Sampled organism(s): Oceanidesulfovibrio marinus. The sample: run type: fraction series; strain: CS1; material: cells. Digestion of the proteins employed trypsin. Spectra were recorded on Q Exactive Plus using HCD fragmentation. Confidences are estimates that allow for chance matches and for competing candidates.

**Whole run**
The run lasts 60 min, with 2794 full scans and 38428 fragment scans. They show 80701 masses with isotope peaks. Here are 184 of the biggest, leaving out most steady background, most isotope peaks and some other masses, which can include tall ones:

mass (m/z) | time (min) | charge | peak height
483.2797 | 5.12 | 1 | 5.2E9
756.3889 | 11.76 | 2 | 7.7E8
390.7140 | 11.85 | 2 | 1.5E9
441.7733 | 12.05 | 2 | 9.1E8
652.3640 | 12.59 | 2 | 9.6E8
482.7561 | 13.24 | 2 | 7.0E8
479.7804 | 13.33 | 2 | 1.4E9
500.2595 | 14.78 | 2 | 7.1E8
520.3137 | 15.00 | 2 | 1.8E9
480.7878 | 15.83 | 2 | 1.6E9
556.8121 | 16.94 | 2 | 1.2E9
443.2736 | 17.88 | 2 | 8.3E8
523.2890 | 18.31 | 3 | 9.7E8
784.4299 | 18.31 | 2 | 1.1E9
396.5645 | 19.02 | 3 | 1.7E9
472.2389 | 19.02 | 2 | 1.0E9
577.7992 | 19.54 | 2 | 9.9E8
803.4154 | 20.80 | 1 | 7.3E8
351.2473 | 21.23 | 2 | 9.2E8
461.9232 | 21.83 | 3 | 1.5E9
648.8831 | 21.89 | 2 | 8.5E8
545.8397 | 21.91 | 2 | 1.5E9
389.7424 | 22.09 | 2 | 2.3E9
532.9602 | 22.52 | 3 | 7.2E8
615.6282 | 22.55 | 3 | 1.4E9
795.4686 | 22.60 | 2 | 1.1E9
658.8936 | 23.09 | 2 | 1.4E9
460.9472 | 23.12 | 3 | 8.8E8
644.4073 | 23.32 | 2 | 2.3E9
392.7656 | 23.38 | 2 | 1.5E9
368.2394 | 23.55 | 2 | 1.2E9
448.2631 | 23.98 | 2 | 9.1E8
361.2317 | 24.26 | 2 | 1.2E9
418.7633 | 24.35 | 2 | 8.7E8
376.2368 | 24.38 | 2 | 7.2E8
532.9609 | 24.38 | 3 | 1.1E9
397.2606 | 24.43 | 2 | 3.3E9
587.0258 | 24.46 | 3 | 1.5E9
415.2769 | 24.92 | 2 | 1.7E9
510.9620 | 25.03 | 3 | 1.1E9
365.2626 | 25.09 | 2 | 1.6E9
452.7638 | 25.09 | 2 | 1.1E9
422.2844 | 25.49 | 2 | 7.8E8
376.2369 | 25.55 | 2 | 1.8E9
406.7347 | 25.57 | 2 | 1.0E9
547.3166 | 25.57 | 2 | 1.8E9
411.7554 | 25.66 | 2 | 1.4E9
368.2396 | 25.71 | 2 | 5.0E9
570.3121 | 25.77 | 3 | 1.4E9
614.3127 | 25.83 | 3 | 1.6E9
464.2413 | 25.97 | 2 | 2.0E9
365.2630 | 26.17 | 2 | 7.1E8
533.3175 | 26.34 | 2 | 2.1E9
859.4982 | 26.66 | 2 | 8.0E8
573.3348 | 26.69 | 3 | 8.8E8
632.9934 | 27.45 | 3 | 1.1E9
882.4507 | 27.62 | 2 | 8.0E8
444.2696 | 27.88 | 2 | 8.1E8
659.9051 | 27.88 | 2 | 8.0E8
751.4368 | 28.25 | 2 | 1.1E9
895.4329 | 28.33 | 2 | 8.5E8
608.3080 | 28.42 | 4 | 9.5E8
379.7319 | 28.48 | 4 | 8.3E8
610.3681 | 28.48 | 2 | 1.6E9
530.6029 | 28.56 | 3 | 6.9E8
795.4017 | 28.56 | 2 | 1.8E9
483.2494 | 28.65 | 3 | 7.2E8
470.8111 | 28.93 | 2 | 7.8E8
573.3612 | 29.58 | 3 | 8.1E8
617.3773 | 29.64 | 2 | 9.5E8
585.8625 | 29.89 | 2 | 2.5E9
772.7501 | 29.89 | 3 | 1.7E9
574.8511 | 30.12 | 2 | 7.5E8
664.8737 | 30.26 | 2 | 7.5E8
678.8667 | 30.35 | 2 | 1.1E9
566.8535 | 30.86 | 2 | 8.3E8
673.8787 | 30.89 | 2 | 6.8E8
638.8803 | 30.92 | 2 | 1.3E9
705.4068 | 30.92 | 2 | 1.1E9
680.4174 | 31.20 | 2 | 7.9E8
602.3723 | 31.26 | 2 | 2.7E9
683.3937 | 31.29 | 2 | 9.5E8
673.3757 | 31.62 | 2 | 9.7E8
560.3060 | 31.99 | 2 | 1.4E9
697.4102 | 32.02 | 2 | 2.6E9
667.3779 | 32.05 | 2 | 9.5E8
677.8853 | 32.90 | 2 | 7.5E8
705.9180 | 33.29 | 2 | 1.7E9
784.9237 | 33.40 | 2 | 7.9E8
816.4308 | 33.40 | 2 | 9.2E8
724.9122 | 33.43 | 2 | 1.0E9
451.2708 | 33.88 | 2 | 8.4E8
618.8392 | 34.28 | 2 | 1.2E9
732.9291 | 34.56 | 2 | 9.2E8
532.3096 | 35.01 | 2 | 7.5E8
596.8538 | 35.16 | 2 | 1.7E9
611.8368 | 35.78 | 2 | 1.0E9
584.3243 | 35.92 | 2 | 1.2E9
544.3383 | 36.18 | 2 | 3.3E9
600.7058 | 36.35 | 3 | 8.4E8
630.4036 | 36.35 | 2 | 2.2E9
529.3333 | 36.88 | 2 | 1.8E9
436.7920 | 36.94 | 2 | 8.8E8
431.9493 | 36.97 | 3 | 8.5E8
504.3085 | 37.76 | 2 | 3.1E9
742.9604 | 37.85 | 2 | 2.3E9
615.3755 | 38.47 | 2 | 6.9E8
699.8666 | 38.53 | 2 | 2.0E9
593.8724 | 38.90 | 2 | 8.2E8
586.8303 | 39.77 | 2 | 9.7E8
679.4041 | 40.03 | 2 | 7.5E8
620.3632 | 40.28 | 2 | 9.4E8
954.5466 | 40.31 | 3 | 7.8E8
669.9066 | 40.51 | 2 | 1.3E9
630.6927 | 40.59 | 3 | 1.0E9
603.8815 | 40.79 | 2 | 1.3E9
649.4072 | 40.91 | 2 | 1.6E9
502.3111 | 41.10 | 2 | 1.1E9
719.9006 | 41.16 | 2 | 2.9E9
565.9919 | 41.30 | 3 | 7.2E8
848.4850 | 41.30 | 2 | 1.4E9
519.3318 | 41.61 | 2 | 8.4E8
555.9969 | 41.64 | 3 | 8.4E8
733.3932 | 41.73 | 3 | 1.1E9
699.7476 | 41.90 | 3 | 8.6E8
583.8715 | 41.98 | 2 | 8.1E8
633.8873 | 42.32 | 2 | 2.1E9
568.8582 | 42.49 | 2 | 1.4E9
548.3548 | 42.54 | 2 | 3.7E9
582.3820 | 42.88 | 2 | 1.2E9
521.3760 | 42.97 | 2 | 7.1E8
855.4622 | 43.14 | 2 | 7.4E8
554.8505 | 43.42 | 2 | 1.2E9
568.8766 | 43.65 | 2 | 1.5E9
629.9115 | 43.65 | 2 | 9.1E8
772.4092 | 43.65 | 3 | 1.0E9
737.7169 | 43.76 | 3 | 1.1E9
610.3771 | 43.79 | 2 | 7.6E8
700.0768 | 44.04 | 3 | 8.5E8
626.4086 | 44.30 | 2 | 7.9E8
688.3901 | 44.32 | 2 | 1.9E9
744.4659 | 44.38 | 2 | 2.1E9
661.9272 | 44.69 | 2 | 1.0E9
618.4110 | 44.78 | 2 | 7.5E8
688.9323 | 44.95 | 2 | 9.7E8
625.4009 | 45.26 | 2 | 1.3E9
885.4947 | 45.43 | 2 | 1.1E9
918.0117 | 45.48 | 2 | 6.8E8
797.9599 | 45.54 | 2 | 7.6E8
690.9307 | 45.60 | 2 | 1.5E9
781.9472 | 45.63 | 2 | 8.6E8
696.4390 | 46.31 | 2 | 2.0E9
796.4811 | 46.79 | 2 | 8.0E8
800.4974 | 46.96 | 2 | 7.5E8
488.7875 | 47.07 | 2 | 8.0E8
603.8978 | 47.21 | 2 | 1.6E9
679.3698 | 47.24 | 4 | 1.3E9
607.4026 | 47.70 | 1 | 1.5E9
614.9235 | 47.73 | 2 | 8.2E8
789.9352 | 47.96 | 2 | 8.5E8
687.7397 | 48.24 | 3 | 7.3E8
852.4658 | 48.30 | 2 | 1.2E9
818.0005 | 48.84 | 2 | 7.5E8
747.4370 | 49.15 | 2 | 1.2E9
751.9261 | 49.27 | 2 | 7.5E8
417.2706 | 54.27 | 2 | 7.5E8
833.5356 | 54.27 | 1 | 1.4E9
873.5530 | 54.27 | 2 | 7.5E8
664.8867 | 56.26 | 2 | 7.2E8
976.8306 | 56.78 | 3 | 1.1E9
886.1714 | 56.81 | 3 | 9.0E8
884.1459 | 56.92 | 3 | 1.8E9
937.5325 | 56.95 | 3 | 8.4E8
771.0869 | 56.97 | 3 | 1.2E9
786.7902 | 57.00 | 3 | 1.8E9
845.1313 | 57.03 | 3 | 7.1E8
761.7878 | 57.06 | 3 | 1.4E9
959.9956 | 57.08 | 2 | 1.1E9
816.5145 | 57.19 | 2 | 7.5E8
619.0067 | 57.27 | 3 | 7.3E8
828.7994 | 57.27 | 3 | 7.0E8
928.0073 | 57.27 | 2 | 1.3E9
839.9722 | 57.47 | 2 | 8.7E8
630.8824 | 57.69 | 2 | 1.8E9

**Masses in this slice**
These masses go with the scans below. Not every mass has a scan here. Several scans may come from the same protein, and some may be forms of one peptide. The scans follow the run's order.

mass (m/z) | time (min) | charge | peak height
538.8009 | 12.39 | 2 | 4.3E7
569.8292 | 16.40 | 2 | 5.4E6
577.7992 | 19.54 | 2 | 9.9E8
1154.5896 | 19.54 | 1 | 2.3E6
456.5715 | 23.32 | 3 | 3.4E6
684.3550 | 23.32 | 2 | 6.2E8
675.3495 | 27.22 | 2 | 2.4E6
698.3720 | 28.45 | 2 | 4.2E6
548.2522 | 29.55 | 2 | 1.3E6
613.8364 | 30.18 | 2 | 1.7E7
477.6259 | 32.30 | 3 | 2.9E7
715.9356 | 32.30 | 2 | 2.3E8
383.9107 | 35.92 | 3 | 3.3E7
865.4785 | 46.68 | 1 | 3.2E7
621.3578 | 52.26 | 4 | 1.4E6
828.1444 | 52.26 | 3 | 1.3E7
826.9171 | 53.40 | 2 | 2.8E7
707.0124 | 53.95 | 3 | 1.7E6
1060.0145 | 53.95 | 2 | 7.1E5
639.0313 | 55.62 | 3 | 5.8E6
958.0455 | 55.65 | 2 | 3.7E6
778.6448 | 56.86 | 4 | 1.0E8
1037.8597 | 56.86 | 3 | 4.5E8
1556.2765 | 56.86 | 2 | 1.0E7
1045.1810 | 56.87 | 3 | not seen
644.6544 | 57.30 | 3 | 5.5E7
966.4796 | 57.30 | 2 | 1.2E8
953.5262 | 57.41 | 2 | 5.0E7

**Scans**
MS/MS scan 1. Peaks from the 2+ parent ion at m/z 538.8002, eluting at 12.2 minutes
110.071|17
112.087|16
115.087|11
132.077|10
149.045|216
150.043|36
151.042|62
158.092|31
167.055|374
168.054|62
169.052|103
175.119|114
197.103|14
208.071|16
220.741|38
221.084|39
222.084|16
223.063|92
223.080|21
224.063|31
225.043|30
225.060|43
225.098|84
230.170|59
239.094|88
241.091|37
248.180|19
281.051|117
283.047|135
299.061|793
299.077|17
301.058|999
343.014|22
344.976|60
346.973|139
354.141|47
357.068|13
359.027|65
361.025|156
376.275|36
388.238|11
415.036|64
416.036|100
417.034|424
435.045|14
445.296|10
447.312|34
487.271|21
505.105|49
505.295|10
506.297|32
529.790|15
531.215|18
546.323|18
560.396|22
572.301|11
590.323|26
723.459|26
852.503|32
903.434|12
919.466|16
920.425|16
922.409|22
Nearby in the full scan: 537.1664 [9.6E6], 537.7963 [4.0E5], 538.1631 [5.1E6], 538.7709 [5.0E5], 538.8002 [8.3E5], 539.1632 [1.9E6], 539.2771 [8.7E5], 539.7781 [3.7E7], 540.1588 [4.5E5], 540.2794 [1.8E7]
Labelled peaks: 376.28 y1; 447.31 y2; 560.40 y3; 723.46 y4; 852.50 y5; 225.10 b2; 354.14 b3; 197.10 a2; 529.79 parent-H2O++; 110.07 Imm-H; 230.17 tag ion
Match: SHEYLAK[TMT6plex] 75%

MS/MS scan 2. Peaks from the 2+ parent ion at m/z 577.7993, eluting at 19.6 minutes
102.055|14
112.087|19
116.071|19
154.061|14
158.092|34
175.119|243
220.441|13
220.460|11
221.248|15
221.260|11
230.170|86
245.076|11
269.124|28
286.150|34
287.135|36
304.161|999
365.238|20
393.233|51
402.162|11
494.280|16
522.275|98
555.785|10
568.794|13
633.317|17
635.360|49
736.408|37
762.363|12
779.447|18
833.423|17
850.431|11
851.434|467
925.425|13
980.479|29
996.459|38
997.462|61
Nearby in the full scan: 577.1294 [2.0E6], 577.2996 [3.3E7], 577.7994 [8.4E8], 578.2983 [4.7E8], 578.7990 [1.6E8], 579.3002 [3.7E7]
Labelled peaks: 175.12 y1; 304.16 y2; 633.32 y5; 762.36 y6; 393.23 b1; 522.28 b2; 635.36 b3; 736.41 b4; 851.43 b5; 980.48 b6; 158.09 y1-NH3; 286.15 y2-H2O; 287.14 y2-NH3; 402.16 y3-NH3; 833.42 b5-H2O; 365.24 a1; 494.28 a2; 568.79 parent-H2O++; 245.08 int(DE); 102.06 Imm-E; 112.09 Imm-R-NH3; 230.17 tag ion
Match: [TMT6plex]-YELTDER 98%

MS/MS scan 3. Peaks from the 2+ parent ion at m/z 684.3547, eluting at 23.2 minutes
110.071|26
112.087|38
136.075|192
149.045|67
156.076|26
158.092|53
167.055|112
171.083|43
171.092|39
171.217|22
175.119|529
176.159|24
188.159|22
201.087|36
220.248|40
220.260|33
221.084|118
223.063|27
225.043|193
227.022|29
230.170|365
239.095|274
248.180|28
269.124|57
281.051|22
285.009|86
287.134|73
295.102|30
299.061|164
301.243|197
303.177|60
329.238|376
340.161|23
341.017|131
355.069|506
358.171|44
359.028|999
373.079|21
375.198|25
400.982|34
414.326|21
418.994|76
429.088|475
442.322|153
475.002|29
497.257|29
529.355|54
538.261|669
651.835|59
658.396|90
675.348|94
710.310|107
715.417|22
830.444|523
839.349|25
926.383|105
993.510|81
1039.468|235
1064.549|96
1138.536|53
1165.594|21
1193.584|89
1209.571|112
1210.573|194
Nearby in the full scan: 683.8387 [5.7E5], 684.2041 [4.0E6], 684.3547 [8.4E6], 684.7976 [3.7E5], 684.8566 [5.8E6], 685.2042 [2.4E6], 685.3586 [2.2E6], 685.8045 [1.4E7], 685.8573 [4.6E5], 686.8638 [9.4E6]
Labelled peaks: 175.12 y1; 375.20 y3; 538.26 y4; 710.31 y6; 839.35 y7; 926.38 y8; 1039.47 y9; 329.24 b1; 442.32 b2; 529.36 b3; 658.40 b4; 715.42 b5; 830.44 b6; 993.51 b7; 1064.55 b8; 1193.58 b9; 158.09 y1-NH3; 287.13 y2-NH3; 358.17 y3-NH3; 301.24 a1; 414.33 a2; 1165.59 a9; 675.35 parent-H2O++; 201.09 int(AE); 112.09 Imm-R-NH3; 136.08 Imm-Y; 230.17 tag ion
Match: [TMT6plex]-VLSEGDYAER 99%

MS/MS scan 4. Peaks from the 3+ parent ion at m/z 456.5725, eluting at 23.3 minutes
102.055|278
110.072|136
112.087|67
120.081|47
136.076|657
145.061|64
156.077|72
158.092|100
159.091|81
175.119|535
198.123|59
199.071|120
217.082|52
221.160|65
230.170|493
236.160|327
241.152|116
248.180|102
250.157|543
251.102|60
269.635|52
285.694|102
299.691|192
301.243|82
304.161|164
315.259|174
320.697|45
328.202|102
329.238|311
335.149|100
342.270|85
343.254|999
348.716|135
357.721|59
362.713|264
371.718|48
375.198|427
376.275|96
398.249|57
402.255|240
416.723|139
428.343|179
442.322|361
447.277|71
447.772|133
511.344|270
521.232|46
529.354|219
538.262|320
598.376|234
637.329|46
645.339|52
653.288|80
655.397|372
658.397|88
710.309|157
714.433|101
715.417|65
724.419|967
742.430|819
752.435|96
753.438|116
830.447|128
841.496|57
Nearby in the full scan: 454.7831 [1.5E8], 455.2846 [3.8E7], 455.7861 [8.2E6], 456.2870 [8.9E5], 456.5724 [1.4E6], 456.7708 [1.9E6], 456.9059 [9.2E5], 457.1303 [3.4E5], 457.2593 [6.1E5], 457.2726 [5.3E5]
Same neutral mass as scan 3, at another charge and at about the same time. Shared peaks include scan 3's b3, b4, b5, b6, y1, y3, y4 and y6.
Labelled peaks: 175.12 y1; 304.16 y2; 375.20 y3; 538.26 y4; 269.64 y4++; 653.29 y5; 710.31 y6; 329.24 b1; 442.32 b2; 529.35 b3; 658.40 b4; 715.42 b5; 830.45 b6; 158.09 y1-NH3; 521.23 y4-NH3; 511.34 b3-H2O; 301.24 a1; 102.06 Imm-E; 112.09 Imm-R-NH3; 136.08 Imm-Y; 230.17 tag ion
Match: [TMT6plex]-VLSEGDYAER 99%

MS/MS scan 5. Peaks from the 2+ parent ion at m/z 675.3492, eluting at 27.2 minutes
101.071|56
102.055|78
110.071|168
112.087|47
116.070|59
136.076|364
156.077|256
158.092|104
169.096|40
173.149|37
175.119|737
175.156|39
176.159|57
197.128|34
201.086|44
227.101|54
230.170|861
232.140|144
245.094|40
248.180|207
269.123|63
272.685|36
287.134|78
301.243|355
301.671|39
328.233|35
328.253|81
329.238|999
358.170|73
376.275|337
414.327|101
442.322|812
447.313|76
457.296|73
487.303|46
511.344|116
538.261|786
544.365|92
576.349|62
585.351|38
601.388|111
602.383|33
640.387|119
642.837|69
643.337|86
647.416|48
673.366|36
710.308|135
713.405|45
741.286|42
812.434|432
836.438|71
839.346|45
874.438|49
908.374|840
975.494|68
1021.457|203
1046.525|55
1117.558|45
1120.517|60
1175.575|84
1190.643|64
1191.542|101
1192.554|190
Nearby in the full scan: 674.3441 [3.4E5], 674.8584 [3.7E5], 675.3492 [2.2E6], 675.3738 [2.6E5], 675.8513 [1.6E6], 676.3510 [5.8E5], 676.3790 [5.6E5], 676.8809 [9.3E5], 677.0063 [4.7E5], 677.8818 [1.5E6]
Against scan 3, the neutral mass is about 18.01 Da lighter. The peaks in common include scan 3's b1, b2, y1, y4, y6 and y7. Moved by the same mass: that scan's b3 to 511.34, b4 to 640.39, b6 to 812.43, b7 to 975.49, b8 to 1046.53.
Labelled peaks: 175.12 y1; 538.26 y4; 710.31 y6; 839.35 y7; 908.37 y8; 1021.46 y9; 329.24 b1; 442.32 b2; 511.34 b3; 640.39 b4; 812.43 b6; 975.49 b7; 1046.53 b8; 1175.58 b9; 158.09 y1-NH3; 287.13 y2-NH3; 358.17 y3-NH3; 301.24 a1; 414.33 a2; 201.09 int(AE); 102.06 Imm-E; 112.09 Imm-R-NH3; 136.08 Imm-Y; 230.17 tag ion
Match: [TMT6plex]-VLS[Dehydrated]EGDYAER 90%

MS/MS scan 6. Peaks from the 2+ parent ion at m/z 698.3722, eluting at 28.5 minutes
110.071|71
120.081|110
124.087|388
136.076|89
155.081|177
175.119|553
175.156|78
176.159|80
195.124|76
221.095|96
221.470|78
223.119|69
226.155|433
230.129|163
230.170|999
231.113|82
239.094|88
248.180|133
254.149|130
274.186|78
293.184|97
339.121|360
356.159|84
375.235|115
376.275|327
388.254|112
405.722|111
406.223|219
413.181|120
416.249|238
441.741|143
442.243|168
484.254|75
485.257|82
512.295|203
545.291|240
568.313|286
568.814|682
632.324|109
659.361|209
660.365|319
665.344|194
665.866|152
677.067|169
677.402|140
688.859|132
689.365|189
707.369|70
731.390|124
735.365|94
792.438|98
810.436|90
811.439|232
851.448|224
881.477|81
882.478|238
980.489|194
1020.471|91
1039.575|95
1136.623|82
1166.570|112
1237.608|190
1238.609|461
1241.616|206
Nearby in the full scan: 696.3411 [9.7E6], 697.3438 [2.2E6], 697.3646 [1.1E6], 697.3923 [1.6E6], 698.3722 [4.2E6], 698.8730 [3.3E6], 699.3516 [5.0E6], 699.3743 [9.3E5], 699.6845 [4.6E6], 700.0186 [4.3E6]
Labelled peaks: 376.28 y1; 665.34 y3; 851.45 y5; 980.49 y6; 416.25 b1; 545.29 b2; 632.32 b3; 731.39 b4; 1020.47 b6; 388.25 a1; 689.37 parent-H2O++; 230.17 tag ion
Match: [TMT6plex]-WESVC[Carbamidomethyl]EK[TMT6plex] 95%

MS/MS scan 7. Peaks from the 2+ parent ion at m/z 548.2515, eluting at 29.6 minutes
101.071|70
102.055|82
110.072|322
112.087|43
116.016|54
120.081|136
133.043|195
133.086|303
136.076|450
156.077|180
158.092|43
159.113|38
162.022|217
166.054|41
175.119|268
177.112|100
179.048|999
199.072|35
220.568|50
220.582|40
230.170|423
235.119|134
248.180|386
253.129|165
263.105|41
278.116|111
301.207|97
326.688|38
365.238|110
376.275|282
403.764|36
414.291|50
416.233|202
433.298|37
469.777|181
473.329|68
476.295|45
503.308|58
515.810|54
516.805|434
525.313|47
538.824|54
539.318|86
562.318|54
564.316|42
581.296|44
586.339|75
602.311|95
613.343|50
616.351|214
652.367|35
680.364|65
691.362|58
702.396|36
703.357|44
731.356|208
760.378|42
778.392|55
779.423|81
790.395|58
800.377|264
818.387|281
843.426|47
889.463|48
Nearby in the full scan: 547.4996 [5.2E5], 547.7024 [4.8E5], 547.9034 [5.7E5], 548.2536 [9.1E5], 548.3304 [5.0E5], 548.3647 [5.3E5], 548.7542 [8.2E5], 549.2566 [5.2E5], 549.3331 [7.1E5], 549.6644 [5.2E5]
Labelled peaks: 179.05 y1; 278.12 y2; 301.21 b1; 416.23 b2; 602.31 b3; 731.36 b4; 818.39 b5; 800.38 b5-H2O; 703.36 a4; 790.40 a5; 102.06 Imm-E; 133.04 Imm-C(cam); 230.17 tag ion
Match: [TMT6plex]-ADWESVC[Carbamidomethyl] 99%

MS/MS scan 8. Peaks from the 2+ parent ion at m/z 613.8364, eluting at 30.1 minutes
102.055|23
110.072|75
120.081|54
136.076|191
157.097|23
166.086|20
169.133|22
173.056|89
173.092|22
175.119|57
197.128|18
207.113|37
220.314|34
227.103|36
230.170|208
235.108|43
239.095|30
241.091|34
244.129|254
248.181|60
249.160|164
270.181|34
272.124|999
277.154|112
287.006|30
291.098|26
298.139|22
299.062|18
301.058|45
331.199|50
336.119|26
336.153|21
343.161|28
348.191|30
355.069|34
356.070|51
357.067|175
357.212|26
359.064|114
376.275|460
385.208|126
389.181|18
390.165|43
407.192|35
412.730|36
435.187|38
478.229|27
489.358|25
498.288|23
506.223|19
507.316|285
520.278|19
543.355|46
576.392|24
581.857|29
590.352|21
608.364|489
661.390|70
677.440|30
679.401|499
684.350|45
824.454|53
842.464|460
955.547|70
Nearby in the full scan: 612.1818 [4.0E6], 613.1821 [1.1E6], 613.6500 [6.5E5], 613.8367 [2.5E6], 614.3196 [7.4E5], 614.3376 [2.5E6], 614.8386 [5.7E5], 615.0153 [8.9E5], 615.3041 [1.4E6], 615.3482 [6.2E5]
Labelled peaks: 376.28 y1; 507.32 y2; 608.36 y3; 679.40 y4; 842.46 y5; 955.55 y6; 173.06 b2; 272.12 b3; 385.21 b4; 590.35 y3-H2O; 661.39 y4-H2O; 331.20 y4-H2O++; 824.45 y5-H2O; 412.73 y5-H2O++; 244.13 a3; 357.21 a4; 157.10 int(GV); 173.09 int(AT); 207.11 int(YA-CO); 235.11 int(YA); 249.16 int(IY-CO); 270.18 int(GVI); 277.15 int(IY); 336.15 int(YAT); 348.19 int(IYA); 136.08 Imm-Y; 230.17 tag ion
Match: DGVIYATMK[TMT6plex] 99%

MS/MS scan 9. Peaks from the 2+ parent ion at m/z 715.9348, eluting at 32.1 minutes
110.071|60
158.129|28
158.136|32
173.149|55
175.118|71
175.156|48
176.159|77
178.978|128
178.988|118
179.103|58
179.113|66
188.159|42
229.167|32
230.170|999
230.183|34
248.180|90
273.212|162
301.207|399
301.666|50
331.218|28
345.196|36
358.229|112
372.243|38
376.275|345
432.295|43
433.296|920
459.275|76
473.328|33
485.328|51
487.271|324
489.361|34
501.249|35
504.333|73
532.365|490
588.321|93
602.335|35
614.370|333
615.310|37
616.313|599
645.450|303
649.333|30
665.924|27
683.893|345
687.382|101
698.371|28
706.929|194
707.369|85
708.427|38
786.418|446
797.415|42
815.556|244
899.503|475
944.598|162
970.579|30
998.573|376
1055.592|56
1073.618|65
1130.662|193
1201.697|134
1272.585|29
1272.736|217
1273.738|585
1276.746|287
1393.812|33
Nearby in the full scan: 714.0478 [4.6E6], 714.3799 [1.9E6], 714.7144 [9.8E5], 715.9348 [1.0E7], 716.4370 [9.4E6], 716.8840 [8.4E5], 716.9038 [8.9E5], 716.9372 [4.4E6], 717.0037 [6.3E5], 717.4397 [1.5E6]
Labelled peaks: 376.28 y1; 433.30 y2; 532.37 y3; 645.45 y4; 815.56 y6; 944.60 y7; 1130.66 y9; 301.21 b1; 358.23 b2; 487.27 b3; 616.31 b4; 786.42 b6; 899.50 b7; 998.57 b8; 1055.59 b9; 273.21 a1; 459.28 a3; 588.32 a4; 970.58 a8; 706.93 parent-H2O++; 230.17 tag ion
Match: [TMT6plex]-AGEEVALVGK[TMT6plex] 99%

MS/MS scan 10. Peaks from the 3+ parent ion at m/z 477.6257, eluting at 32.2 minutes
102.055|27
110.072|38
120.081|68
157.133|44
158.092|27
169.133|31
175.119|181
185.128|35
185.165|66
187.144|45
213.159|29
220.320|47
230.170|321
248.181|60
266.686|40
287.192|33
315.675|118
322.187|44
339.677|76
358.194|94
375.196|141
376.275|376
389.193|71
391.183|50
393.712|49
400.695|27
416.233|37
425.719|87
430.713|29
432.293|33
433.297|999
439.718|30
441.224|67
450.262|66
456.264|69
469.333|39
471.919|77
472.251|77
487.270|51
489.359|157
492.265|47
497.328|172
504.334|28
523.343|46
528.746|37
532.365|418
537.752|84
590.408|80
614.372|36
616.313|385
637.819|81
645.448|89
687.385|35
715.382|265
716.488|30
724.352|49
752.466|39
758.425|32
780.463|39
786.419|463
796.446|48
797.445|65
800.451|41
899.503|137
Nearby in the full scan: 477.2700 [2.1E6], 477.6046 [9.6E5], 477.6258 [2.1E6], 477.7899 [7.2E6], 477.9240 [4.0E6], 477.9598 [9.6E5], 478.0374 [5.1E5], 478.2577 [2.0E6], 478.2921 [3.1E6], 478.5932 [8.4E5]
The same neutral mass as scan 9, in a different charge state and at about the same time. Shared peaks include scan 9's b3, b4, b6, b7, y1, y2, y3 and y4.
Labelled peaks: 376.28 y1; 433.30 y2; 532.37 y3; 266.69 y3++; 645.45 y4; 716.49 y5; 487.27 b3; 616.31 b4; 715.38 b5; 786.42 b6; 899.50 b7; 687.39 a5; 758.43 a6; 157.13 int(AL-CO); 185.13 int(AL); 185.17 int(LV-CO); 213.16 int(LV); 102.06 Imm-E; 230.17 tag ion
Match: [TMT6plex]-AGEEVALVGK[TMT6plex] 99%

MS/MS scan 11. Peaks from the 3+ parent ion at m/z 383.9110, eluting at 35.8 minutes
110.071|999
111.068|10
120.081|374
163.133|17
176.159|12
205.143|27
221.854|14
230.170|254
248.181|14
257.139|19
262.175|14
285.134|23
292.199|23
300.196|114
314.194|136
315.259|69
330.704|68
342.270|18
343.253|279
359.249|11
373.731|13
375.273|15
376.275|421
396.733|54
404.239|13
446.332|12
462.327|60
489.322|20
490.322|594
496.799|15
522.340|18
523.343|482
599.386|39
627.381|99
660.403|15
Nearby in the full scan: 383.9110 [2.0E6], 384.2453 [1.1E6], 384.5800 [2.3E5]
Labelled peaks: 376.28 y1; 490.32 y3; 627.38 y4; 314.19 y4++; 523.34 b3; 660.40 b4; 330.70 b4++; 359.25 y1-NH3; 110.07 Imm-H; 230.17 tag ion
Match: [TMT6plex]-VPPHGGK[TMT6plex] 65%

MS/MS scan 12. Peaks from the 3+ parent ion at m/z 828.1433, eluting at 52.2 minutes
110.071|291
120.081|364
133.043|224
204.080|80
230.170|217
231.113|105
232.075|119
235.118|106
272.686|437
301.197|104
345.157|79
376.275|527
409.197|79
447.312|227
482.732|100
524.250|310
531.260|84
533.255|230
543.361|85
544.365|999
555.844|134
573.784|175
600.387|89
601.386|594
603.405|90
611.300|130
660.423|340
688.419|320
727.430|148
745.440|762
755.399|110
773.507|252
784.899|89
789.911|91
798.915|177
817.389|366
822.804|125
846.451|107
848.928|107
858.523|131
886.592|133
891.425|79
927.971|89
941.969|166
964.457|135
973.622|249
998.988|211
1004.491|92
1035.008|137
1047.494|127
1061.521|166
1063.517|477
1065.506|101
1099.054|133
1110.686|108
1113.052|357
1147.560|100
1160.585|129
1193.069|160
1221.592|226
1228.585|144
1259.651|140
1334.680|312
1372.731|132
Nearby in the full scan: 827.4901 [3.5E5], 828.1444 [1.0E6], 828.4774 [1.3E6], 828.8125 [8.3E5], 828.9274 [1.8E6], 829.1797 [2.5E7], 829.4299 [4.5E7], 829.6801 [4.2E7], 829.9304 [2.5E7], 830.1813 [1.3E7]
Labelled peaks: 376.28 y1; 603.41 y3; 660.42 y4; 773.51 y5; 886.59 y6; 973.62 y7; 1110.69 y8; 555.84 y8++; 1004.49 b7; 1061.52 b8; 1160.59 b9; 1259.65 b10; 1372.73 b11; 755.40 b12++; 798.92 b13++; 789.91 b13-H2O++; 846.45 b14-H2O++; 110.07 Imm-H; 133.04 Imm-C(cam); 230.17 tag ion
Match: [TMT6plex]-LGVETC[Carbamidomethyl]DGVVIHSLIGNLK[TMT6plex] 98%

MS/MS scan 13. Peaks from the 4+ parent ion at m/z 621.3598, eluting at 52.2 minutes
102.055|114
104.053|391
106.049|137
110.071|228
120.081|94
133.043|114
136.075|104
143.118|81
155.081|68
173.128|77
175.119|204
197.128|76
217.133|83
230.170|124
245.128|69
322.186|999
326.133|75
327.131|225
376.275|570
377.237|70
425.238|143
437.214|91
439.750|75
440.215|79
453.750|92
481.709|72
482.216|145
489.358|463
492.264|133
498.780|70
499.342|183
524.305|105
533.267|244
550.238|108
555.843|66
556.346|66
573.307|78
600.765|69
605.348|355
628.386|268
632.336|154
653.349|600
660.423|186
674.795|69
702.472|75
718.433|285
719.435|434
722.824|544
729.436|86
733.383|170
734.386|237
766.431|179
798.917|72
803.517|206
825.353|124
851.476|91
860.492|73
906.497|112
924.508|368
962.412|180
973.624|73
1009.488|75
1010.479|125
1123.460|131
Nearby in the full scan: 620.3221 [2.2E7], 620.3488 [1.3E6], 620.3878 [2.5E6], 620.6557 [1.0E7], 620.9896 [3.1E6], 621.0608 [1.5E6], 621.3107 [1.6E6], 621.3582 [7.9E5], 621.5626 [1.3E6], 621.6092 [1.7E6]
The same neutral mass as scan 12, in a different charge state and at about the same time. Recurring here: that scan's b13++, y1, y4, y7 and y8++.
Labelled peaks: 376.28 y1; 489.36 y2; 660.42 y4; 973.62 y7; 555.84 y8++; 499.34 b3; 628.39 b4; 729.44 b5; 798.92 b13++; 102.06 Imm-E; 110.07 Imm-H; 133.04 Imm-C(cam); 230.17 tag ion; 556.35 y8++ isotope
Match: [TMT6plex]-LGVETC[Carbamidomethyl]DGVVIHSLIGNLK[TMT6plex] 99%

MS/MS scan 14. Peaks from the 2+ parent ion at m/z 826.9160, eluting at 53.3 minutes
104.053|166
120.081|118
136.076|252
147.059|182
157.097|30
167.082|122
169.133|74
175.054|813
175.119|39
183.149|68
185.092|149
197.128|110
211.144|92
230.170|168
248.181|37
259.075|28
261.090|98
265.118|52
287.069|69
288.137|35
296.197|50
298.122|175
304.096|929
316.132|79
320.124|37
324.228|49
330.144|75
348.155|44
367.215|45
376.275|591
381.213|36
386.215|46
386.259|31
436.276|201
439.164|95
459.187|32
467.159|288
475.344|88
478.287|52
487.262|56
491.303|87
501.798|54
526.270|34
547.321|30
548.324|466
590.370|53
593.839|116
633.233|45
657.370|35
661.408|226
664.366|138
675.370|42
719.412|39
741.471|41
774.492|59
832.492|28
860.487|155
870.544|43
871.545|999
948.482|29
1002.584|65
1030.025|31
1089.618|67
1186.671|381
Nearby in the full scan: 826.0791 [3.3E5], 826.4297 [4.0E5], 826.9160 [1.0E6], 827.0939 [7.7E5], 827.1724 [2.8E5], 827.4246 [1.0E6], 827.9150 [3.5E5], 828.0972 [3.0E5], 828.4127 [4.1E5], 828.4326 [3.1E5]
Labelled peaks: 376.28 y1; 475.34 y2; 590.37 y3; 719.41 y4; 948.48 y6; 230.17 tag ion
Match: [TMT6plex]-VC[Carbamidomethyl]DTNDEDVK[TMT6plex] 60%

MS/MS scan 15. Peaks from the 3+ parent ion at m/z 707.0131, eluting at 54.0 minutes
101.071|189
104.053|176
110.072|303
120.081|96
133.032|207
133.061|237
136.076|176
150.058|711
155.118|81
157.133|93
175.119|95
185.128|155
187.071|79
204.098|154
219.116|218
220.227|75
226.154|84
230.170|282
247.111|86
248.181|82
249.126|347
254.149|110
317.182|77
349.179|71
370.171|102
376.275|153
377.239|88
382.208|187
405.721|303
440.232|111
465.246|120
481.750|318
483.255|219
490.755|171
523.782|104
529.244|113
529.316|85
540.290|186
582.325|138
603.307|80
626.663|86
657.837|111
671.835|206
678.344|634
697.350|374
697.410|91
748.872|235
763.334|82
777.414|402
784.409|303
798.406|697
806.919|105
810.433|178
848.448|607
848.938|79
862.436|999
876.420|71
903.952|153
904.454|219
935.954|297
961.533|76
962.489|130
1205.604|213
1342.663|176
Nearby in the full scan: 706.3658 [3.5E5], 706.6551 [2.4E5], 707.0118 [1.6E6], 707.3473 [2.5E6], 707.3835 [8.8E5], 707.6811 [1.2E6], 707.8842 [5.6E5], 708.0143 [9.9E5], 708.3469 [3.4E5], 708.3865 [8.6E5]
Labelled peaks: 150.06 y1; 249.13 y2; 377.24 b1; 678.34 b3; 777.41 b4; 848.45 b5; 961.53 b6; 1205.60 b8; 1342.66 b9; 671.84 b9++; 748.87 b11++; 798.41 b12++; 862.44 b13++; 935.95 b14++; 157.13 int(AL-CO); 185.13 int(AL); 219.12 int(M[Oxidation]V-CO); 247.11 int(M[Oxidation]V); 254.15 int(PGV); 382.21 int(PGVQ); 529.24 int(PGVQM[Oxidation]); 101.07 Imm-Q; 104.05 Imm-M; 110.07 Imm-H; 120.08 Imm-F; 230.17 tag ion
Match: [TMT6plex]-FWDVALEDHPGVQM[Oxidation]VM 99%

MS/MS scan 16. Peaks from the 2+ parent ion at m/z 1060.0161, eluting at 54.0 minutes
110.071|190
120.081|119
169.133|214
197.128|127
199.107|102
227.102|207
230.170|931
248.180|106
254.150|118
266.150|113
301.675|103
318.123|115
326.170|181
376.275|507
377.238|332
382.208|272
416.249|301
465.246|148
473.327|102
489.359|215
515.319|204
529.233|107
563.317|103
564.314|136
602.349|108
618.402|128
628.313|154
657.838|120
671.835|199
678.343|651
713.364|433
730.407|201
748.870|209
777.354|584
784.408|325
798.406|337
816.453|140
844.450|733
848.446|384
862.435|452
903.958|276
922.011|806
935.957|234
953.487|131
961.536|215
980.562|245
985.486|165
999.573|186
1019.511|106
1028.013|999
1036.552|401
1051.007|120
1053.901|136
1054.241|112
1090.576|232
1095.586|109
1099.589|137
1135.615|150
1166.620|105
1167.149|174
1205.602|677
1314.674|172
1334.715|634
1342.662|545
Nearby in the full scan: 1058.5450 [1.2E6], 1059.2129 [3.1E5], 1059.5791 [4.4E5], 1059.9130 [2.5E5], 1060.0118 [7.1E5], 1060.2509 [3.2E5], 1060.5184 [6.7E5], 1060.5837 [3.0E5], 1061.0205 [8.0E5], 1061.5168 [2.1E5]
Same neutral mass as scan 15, at another charge and at about the same time. Recurring here: that scan's b6, b8, b9, b9++, b11++, b12++, b13++ and b14++.
Labelled peaks: 377.24 b1; 563.32 b2; 678.34 b3; 848.45 b5; 961.54 b6; 1090.58 b7; 1205.60 b8; 1342.66 b9; 671.84 b9++; 748.87 b11++; 798.41 b12++; 862.44 b13++; 935.96 b14++; 985.49 b15++; 713.36 y7-CH4SO; 1314.67 a9; 1028.01 parent-CH4SO++; 1051.01 parent-H2O++; 254.15 int(PGV); 382.21 int(PGVQ); 628.31 int(PGVQM[Oxidation]V); 110.07 Imm-H; 120.08 Imm-F; 230.17 tag ion
Match: [TMT6plex]-FWDVALEDHPGVQM[Oxidation]VM 99%

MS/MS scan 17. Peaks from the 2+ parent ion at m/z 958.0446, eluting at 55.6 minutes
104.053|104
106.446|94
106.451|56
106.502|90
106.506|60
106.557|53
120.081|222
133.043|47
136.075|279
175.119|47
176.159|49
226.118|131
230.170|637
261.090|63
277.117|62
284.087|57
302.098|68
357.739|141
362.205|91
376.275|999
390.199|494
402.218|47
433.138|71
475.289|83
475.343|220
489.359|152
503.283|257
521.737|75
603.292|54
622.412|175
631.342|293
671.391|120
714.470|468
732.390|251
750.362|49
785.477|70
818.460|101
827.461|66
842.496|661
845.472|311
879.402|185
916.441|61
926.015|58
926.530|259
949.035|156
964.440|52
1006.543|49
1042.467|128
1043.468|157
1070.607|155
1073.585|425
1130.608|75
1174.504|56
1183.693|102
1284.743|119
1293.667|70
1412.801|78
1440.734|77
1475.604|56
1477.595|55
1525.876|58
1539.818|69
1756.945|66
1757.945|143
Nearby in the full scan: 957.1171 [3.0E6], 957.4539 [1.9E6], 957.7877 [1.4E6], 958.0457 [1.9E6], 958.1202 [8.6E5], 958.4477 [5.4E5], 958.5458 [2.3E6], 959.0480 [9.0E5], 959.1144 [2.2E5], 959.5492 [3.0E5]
Labelled peaks: 376.28 y1; 475.34 y2; 622.41 y3; 785.48 y4; 842.50 y5; 1070.61 y7; 1183.69 y8; 1284.74 y9; 1412.80 y10; 1525.88 y11; 390.20 b1; 503.28 b2; 631.34 b3; 732.39 b4; 845.47 b5; 1073.59 b7; 1130.61 b8; 1293.67 b9; 1440.73 b10; 1539.82 b11; 827.46 b5-H2O; 362.21 a1; 475.29 a2; 949.04 parent-H2O++; 120.08 Imm-F; 133.04 Imm-C(cam); 136.08 Imm-Y; 230.17 tag ion
Match: [TMT6plex]-C[Carbamidomethyl]IQTLIDGYFVK[TMT6plex] 99%
Apparently also in the isolation window: [TMT6plex]-GDSNFEYMEGDLFEC[Carbamidomethyl]MPQLK[TMT6plex] [z=3] - 402.22 b2; 489.36 y2; 603.29 b4; 714.47 y4; 750.36 b5; 879.40 b6; 1042.47 b7

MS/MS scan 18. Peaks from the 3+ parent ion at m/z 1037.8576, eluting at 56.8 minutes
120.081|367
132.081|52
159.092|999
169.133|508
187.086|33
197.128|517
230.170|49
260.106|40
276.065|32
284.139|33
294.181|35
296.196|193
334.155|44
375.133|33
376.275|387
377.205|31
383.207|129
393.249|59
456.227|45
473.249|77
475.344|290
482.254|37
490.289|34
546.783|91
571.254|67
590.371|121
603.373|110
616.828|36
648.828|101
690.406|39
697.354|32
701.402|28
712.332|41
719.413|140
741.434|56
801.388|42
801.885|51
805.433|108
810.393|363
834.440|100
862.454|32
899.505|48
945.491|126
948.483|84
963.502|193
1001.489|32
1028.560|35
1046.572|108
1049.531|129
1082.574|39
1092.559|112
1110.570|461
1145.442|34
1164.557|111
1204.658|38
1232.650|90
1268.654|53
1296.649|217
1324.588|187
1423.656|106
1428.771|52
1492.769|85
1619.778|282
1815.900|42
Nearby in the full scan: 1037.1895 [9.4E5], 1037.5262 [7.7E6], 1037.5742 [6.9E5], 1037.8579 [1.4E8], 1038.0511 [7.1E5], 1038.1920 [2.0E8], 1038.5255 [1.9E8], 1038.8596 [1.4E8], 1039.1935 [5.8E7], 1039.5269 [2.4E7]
Labelled peaks: 376.28 y1; 475.34 y2; 590.37 y3; 719.41 y4; 834.44 y5; 948.48 y6; 1049.53 y7; 1164.56 y8; 1324.59 y9; 1423.66 y10; 712.33 y10++; 1619.78 y12; 810.39 y12++; 1815.90 y14; 1001.49 y15++; 377.21 b1; 490.29 b2; 603.37 b3; 690.41 b4; 805.43 b5; 862.45 b6; 963.50 b7; 1110.57 b8; 1296.65 b9; 1492.77 b11; 701.40 y4-H2O; 801.39 y12-H2O++; 801.89 y12-NH3++; 741.43 b5-CH4SO; 899.51 b7-CH4SO; 945.49 b7-H2O; 1046.57 b8-CH4SO; 1092.56 b8-H2O; 1232.65 b9-CH4SO; 1428.77 b11-CH4SO; 1082.57 a8; 1268.65 a9; 169.13 int(PV-CO); 197.13 int(PV); 260.11 int(VC[Carbamidomethyl]); 276.07 int(C[Carbamidomethyl]D); 284.14 int(WP); 294.18 int(PVP); 296.20 int(VPV); 334.16 int(FW); 375.13 int(VC[Carbamidomethyl]D); 383.21 int(WPV); 393.25 int(PVPV); 456.23 int(PVVC[Carbamidomethyl]); 571.25 int(PVVC[Carbamidomethyl]D); 120.08 Imm-F; 159.09 Imm-W; 230.17 tag ion
Match: [TMT6plex]-M[Oxidation]LLSDGTFWPVPVVC[Carbamidomethyl]DTNDEDVK[TMT6plex] 99%

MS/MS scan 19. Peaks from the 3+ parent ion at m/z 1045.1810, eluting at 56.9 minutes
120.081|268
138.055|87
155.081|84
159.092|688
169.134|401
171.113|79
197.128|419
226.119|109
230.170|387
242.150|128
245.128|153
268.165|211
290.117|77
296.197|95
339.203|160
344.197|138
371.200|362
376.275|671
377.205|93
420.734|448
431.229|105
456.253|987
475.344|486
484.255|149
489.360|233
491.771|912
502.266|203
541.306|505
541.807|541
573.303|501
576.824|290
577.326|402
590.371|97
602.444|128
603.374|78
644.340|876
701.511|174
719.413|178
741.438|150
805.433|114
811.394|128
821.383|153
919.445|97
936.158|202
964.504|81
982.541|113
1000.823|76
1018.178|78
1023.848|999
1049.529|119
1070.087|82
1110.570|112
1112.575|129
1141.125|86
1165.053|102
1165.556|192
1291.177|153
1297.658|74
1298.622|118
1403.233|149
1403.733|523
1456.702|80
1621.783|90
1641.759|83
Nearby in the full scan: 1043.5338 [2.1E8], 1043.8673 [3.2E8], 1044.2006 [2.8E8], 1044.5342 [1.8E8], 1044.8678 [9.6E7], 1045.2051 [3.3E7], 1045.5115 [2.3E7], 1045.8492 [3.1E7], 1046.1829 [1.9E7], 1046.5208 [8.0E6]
Relative to scan 18, the neutral mass is about 21.97 Da heavier. Recurring here: that scan's b3, b5, b8, y1, y2, y3, y4 and y7. Moved by the same mass, divided by the ion's charge: scan 18's y12 to 1641.76, y12++ to 821.38.
Labelled peaks: 376.28 y1; 475.34 y2; 590.37 y3; 719.41 y4; 1049.53 y7; 1641.76 y12; 821.38 y12++; 919.45 y14++; 1165.05 y18++; 377.21 b1; 603.37 b3; 805.43 b5; 1110.57 b8; 741.44 b5-CH4SO; 1023.85 parent-CH4SO+++; 296.20 int(VPV); 120.08 Imm-F; 159.09 Imm-W; 230.17 tag ion; 1165.56 y18++ isotope
Match: [TMT6plex]-M[Oxidation]LLSDGTFWPVPVVC[Carbamidomethyl]DTNDEDVK[TMT6plex] with a sodium ion in place of a proton (+21.982 Da); the site is not settled 90%

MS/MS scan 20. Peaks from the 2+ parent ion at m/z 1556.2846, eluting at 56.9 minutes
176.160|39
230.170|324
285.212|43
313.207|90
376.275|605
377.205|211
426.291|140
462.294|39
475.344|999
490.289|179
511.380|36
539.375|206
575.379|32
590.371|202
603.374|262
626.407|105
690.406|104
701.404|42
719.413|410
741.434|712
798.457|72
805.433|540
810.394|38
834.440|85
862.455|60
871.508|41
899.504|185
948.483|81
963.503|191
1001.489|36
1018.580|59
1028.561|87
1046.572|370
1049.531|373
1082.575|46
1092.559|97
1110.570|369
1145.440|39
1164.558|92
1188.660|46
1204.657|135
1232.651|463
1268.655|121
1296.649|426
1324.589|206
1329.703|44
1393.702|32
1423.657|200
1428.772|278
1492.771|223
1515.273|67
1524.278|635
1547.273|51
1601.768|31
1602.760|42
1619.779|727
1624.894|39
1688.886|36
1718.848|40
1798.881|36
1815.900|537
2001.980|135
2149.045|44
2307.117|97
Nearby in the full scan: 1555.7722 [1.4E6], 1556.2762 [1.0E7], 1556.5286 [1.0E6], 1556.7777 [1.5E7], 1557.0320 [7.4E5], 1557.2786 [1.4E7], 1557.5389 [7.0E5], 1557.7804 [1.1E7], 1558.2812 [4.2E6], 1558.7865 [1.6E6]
Same neutral mass as scan 18, at another charge and at about the same time. Shared peaks include that scan's y7, y8, y9, y10, y12, y12++, y14 and y15++.
Labelled peaks: 376.28 y1; 475.34 y2; 590.37 y3; 719.41 y4; 834.44 y5; 948.48 y6; 1049.53 y7; 1164.56 y8; 1324.59 y9; 1423.66 y10; 1619.78 y12; 810.39 y12++; 1718.85 y13; 1815.90 y14; 2001.98 y15; 1001.49 y15++; 2149.05 y16; 2307.12 y18; 377.21 b1; 490.29 b2; 603.37 b3; 690.41 b4; 805.43 b5; 862.46 b6; 963.50 b7; 1110.57 b8; 1296.65 b9; 1393.70 b10; 1492.77 b11; 1688.89 b13; 701.40 y4-H2O; 1601.77 y12-H2O; 1602.76 y12-NH3; 1798.88 y14-NH3; 426.29 b2-CH4SO; 539.38 b3-CH4SO; 626.41 b4-CH4SO; 741.43 b5-CH4SO; 798.46 b6-CH4SO; 899.50 b7-CH4SO; 1046.57 b8-CH4SO; 1092.56 b8-H2O; 1232.65 b9-CH4SO; 1329.70 b10-CH4SO; 1428.77 b11-CH4SO; 1624.89 b13-CH4SO; 462.29 a2; 575.38 a3; 1082.58 a8; 1268.66 a9; 1524.28 parent-CH4SO++; 1547.27 parent-H2O++; 230.17 tag ion
Match: [TMT6plex]-M[Oxidation]LLSDGTFWPVPVVC[Carbamidomethyl]DTNDEDVK[TMT6plex] 99%

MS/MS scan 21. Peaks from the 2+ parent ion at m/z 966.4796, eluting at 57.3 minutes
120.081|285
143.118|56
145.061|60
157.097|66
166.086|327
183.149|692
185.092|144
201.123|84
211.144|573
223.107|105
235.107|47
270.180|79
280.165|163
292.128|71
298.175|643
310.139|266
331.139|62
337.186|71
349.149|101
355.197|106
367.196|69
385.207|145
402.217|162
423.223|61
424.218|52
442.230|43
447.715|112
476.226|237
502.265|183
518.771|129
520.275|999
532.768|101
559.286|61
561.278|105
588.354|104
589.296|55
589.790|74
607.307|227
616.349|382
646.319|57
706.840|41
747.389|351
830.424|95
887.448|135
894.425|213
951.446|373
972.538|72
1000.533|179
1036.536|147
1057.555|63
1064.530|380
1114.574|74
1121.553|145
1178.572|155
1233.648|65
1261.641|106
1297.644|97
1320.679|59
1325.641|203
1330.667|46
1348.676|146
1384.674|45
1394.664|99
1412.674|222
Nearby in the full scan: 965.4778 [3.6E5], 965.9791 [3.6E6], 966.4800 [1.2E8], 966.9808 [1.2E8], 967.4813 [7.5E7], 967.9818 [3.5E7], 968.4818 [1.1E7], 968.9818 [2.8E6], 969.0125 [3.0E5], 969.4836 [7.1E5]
Labelled peaks: 166.09 y1; 223.11 y2; 310.14 y3; 423.22 y4; 520.28 y5; 607.31 y6; 402.22 b2; 616.35 b4; 747.39 b5; 894.43 b6; 951.45 b7; 1064.53 b8; 1121.55 b9; 1178.57 b10; 1325.64 b11; 1412.67 b12; 292.13 y3-H2O; 502.27 y5-H2O; 589.30 y6-H2O; 830.42 b6-CH4SO; 887.45 b7-CH4SO; 1000.53 b8-CH4SO; 1057.56 b9-CH4SO; 1114.57 b10-CH4SO; 1261.64 b11-CH4SO; 1348.68 b12-CH4SO; 1394.66 b12-H2O; 588.35 a4; 1036.54 a8; 1297.64 a11; 1384.67 a12; 145.06 int(SG); 157.10 int(SP-CO); 183.15 int(PL-CO); 185.09 int(SP); 201.12 int(LS); 211.14 int(PL); 235.11 int(FS); 280.17 int(SPL-H2O); 298.18 int(SPL); 349.15 int(GGFS); 355.20 int(PLSG); 385.21 int(SPLS); 120.08 Imm-F
Match: [TMT6plex]-GDTIMM[Oxidation]GIGGFSPLSGF 98%

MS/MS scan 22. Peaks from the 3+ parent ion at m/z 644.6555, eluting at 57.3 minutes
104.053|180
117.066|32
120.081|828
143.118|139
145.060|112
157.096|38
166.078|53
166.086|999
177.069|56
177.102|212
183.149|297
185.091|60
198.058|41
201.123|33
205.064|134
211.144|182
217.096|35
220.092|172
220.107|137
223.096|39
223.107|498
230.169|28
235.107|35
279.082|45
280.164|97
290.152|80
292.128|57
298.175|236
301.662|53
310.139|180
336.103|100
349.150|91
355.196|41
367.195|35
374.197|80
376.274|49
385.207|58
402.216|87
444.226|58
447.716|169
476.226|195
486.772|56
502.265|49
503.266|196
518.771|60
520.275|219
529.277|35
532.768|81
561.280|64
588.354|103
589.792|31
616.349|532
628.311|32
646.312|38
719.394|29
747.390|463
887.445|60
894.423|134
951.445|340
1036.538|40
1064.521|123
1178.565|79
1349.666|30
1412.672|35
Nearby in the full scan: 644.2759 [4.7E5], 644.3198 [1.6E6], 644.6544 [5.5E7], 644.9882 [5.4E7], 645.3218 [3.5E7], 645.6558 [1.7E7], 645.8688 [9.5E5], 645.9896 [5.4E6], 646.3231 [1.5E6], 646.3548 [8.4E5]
The same neutral mass as scan 21, in a different charge state and at about the same time. Shared peaks include scan 21's b7, b8, b10, b12, y1, y2, y3 and y5.
Labelled peaks: 166.09 y1; 223.11 y2; 310.14 y3; 520.28 y5; 402.22 b2; 503.27 b3; 616.35 b4; 747.39 b5; 894.42 b6; 951.45 b7; 1064.52 b8; 1178.57 b10; 1412.67 b12; 292.13 y3-H2O; 502.27 y5-H2O; 887.45 b7-CH4SO; 588.35 a4; 719.39 a5; 1036.54 a8; 117.07 int(SG-CO); 145.06 int(SG); 157.10 int(SP-CO); 177.07 int(M[Oxidation]G-CO); 183.15 int(PL-CO); 185.09 int(SP); 201.12 int(LS); 205.06 int(M[Oxidation]G); 211.14 int(PL); 217.10 int(FS-H2O); 235.11 int(FS); 279.08 int(MM[Oxidation]); 280.16 int(SPL-H2O); 298.18 int(SPL); 336.10 int(MM[Oxidation]G); 349.15 int(GGFS); 355.20 int(PLSG); 385.21 int(SPLS); 104.05 Imm-M; 120.08 Imm-F; 230.17 tag ion
Match: [TMT6plex]-GDTIMM[Oxidation]GIGGFSPLSGF 99%

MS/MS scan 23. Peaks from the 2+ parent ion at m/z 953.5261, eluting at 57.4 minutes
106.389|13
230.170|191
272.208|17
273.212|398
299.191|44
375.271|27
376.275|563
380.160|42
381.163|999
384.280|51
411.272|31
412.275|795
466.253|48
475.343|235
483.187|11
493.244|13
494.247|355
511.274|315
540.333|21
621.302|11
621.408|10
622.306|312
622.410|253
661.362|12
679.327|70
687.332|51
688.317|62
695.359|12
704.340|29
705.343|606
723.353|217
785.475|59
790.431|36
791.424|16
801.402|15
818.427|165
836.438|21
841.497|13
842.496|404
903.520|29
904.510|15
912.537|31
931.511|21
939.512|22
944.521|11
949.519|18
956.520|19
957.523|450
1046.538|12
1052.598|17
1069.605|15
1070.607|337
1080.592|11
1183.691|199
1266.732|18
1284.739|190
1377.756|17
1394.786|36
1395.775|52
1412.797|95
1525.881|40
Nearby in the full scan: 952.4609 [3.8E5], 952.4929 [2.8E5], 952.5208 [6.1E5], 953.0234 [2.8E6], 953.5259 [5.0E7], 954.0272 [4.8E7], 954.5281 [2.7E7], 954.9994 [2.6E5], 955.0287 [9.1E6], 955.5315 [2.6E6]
Compared with scan 17, this peptide measures about 9.04 Da lighter. Shared peaks include that scan's y3, y4, y5, y7, y8, y9, y10 and y11. Moved by the same mass: scan 17's b1 to 381.16, b2 to 494.25, b3 to 622.31, b4 to 723.35, b5 to 836.44.
Labelled peaks: 376.28 y1; 475.34 y2; 622.41 y3; 785.48 y4; 842.50 y5; 957.52 y6; 1070.61 y7; 1183.69 y8; 1284.74 y9; 1412.80 y10; 1525.88 y11; 381.16 b1; 494.25 b2; 622.31 b3; 723.35 b4; 836.44 b5; 949.52 b6; 939.51 y6-H2O; 1052.60 y7-H2O; 1266.73 y9-H2O; 1394.79 y10-H2O; 1395.78 y10-NH3; 705.34 b4-H2O; 818.43 b5-H2O; 931.51 b6-H2O; 1046.54 b7-H2O; 466.25 a2; 695.36 a4; 944.52 parent-H2O++; 483.19 int(DGYF); 230.17 tag ion
Match: [TMT6plex]-C[Trioxidation]IQTLIDGYFVK[TMT6plex] 90%

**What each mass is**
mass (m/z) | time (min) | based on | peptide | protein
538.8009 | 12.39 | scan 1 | SHEYLAK[TMT6plex] (uncertain) | sat, if the peptide is right
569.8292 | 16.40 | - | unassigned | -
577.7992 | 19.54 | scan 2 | [TMT6plex]-YELTDER | sat
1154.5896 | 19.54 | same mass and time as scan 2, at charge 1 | [TMT6plex]-YELTDER | sat
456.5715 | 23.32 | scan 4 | [TMT6plex]-VLSEGDYAER | sat
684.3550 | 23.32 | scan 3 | [TMT6plex]-VLSEGDYAER | sat
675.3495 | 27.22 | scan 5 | [TMT6plex]-VLS[Dehydrated]EGDYAER | sat
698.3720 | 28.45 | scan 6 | [TMT6plex]-WESVC[Carbamidomethyl]EK[TMT6plex] | sat
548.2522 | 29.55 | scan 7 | [TMT6plex]-ADWESVC[Carbamidomethyl] | sat
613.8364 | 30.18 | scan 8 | DGVIYATMK[TMT6plex] | sat
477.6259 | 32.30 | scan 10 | [TMT6plex]-AGEEVALVGK[TMT6plex] | sat
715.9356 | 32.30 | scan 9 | [TMT6plex]-AGEEVALVGK[TMT6plex] | sat
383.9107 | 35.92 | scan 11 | [TMT6plex]-VPPHGGK[TMT6plex] (uncertain) | sat, if the peptide is right
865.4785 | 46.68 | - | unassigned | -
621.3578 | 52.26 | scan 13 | [TMT6plex]-LGVETC[Carbamidomethyl]DGVVIHSLIGNLK[TMT6plex] | sat
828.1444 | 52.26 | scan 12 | [TMT6plex]-LGVETC[Carbamidomethyl]DGVVIHSLIGNLK[TMT6plex] | sat
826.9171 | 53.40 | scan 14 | [TMT6plex]-VC[Carbamidomethyl]DTNDEDVK[TMT6plex] (uncertain) | sat, if the peptide is right
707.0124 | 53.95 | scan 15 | [TMT6plex]-FWDVALEDHPGVQM[Oxidation]VM | sat
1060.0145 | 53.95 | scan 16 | [TMT6plex]-FWDVALEDHPGVQM[Oxidation]VM | sat
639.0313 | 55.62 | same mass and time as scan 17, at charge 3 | [TMT6plex]-C[Carbamidomethyl]IQTLIDGYFVK[TMT6plex] | sat
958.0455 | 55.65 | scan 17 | [TMT6plex]-C[Carbamidomethyl]IQTLIDGYFVK[TMT6plex] | sat
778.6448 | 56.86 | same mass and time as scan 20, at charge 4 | [TMT6plex]-M[Oxidation]LLSDGTFWPVPVVC[Carbamidomethyl]DTNDEDVK[TMT6plex] | sat
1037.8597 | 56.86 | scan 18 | [TMT6plex]-M[Oxidation]LLSDGTFWPVPVVC[Carbamidomethyl]DTNDEDVK[TMT6plex] | sat
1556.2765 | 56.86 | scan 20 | [TMT6plex]-M[Oxidation]LLSDGTFWPVPVVC[Carbamidomethyl]DTNDEDVK[TMT6plex] | sat
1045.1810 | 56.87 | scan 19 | [TMT6plex]-M[Oxidation]LLSDGTFWPVPVVC[Carbamidomethyl]DTNDEDVK[TMT6plex] with a sodium ion in place of a proton (+21.982 Da); the site is not settled | sat
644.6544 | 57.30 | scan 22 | [TMT6plex]-GDTIMM[Oxidation]GIGGFSPLSGF | sat
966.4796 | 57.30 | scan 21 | [TMT6plex]-GDTIMM[Oxidation]GIGGFSPLSGF | sat
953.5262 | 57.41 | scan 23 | [TMT6plex]-C[Trioxidation]IQTLIDGYFVK[TMT6plex] | sat

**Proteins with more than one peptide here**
- Scans 2, 3, 4, 5, 6, 7, 8, 9, 10, 12, 13, 15, 16, 17, 18, 19, 20, 21, 22 and 23: 11 peptides of sulfate adenylyltransferase (sat, A0A6P1ZKR7). These scans cover residues 44-60, 64-114, 119-125, 144-159, 172-181, 223-241 and 253-264 of its 428 residues. Scans 1, 11 and 14 may belong here too.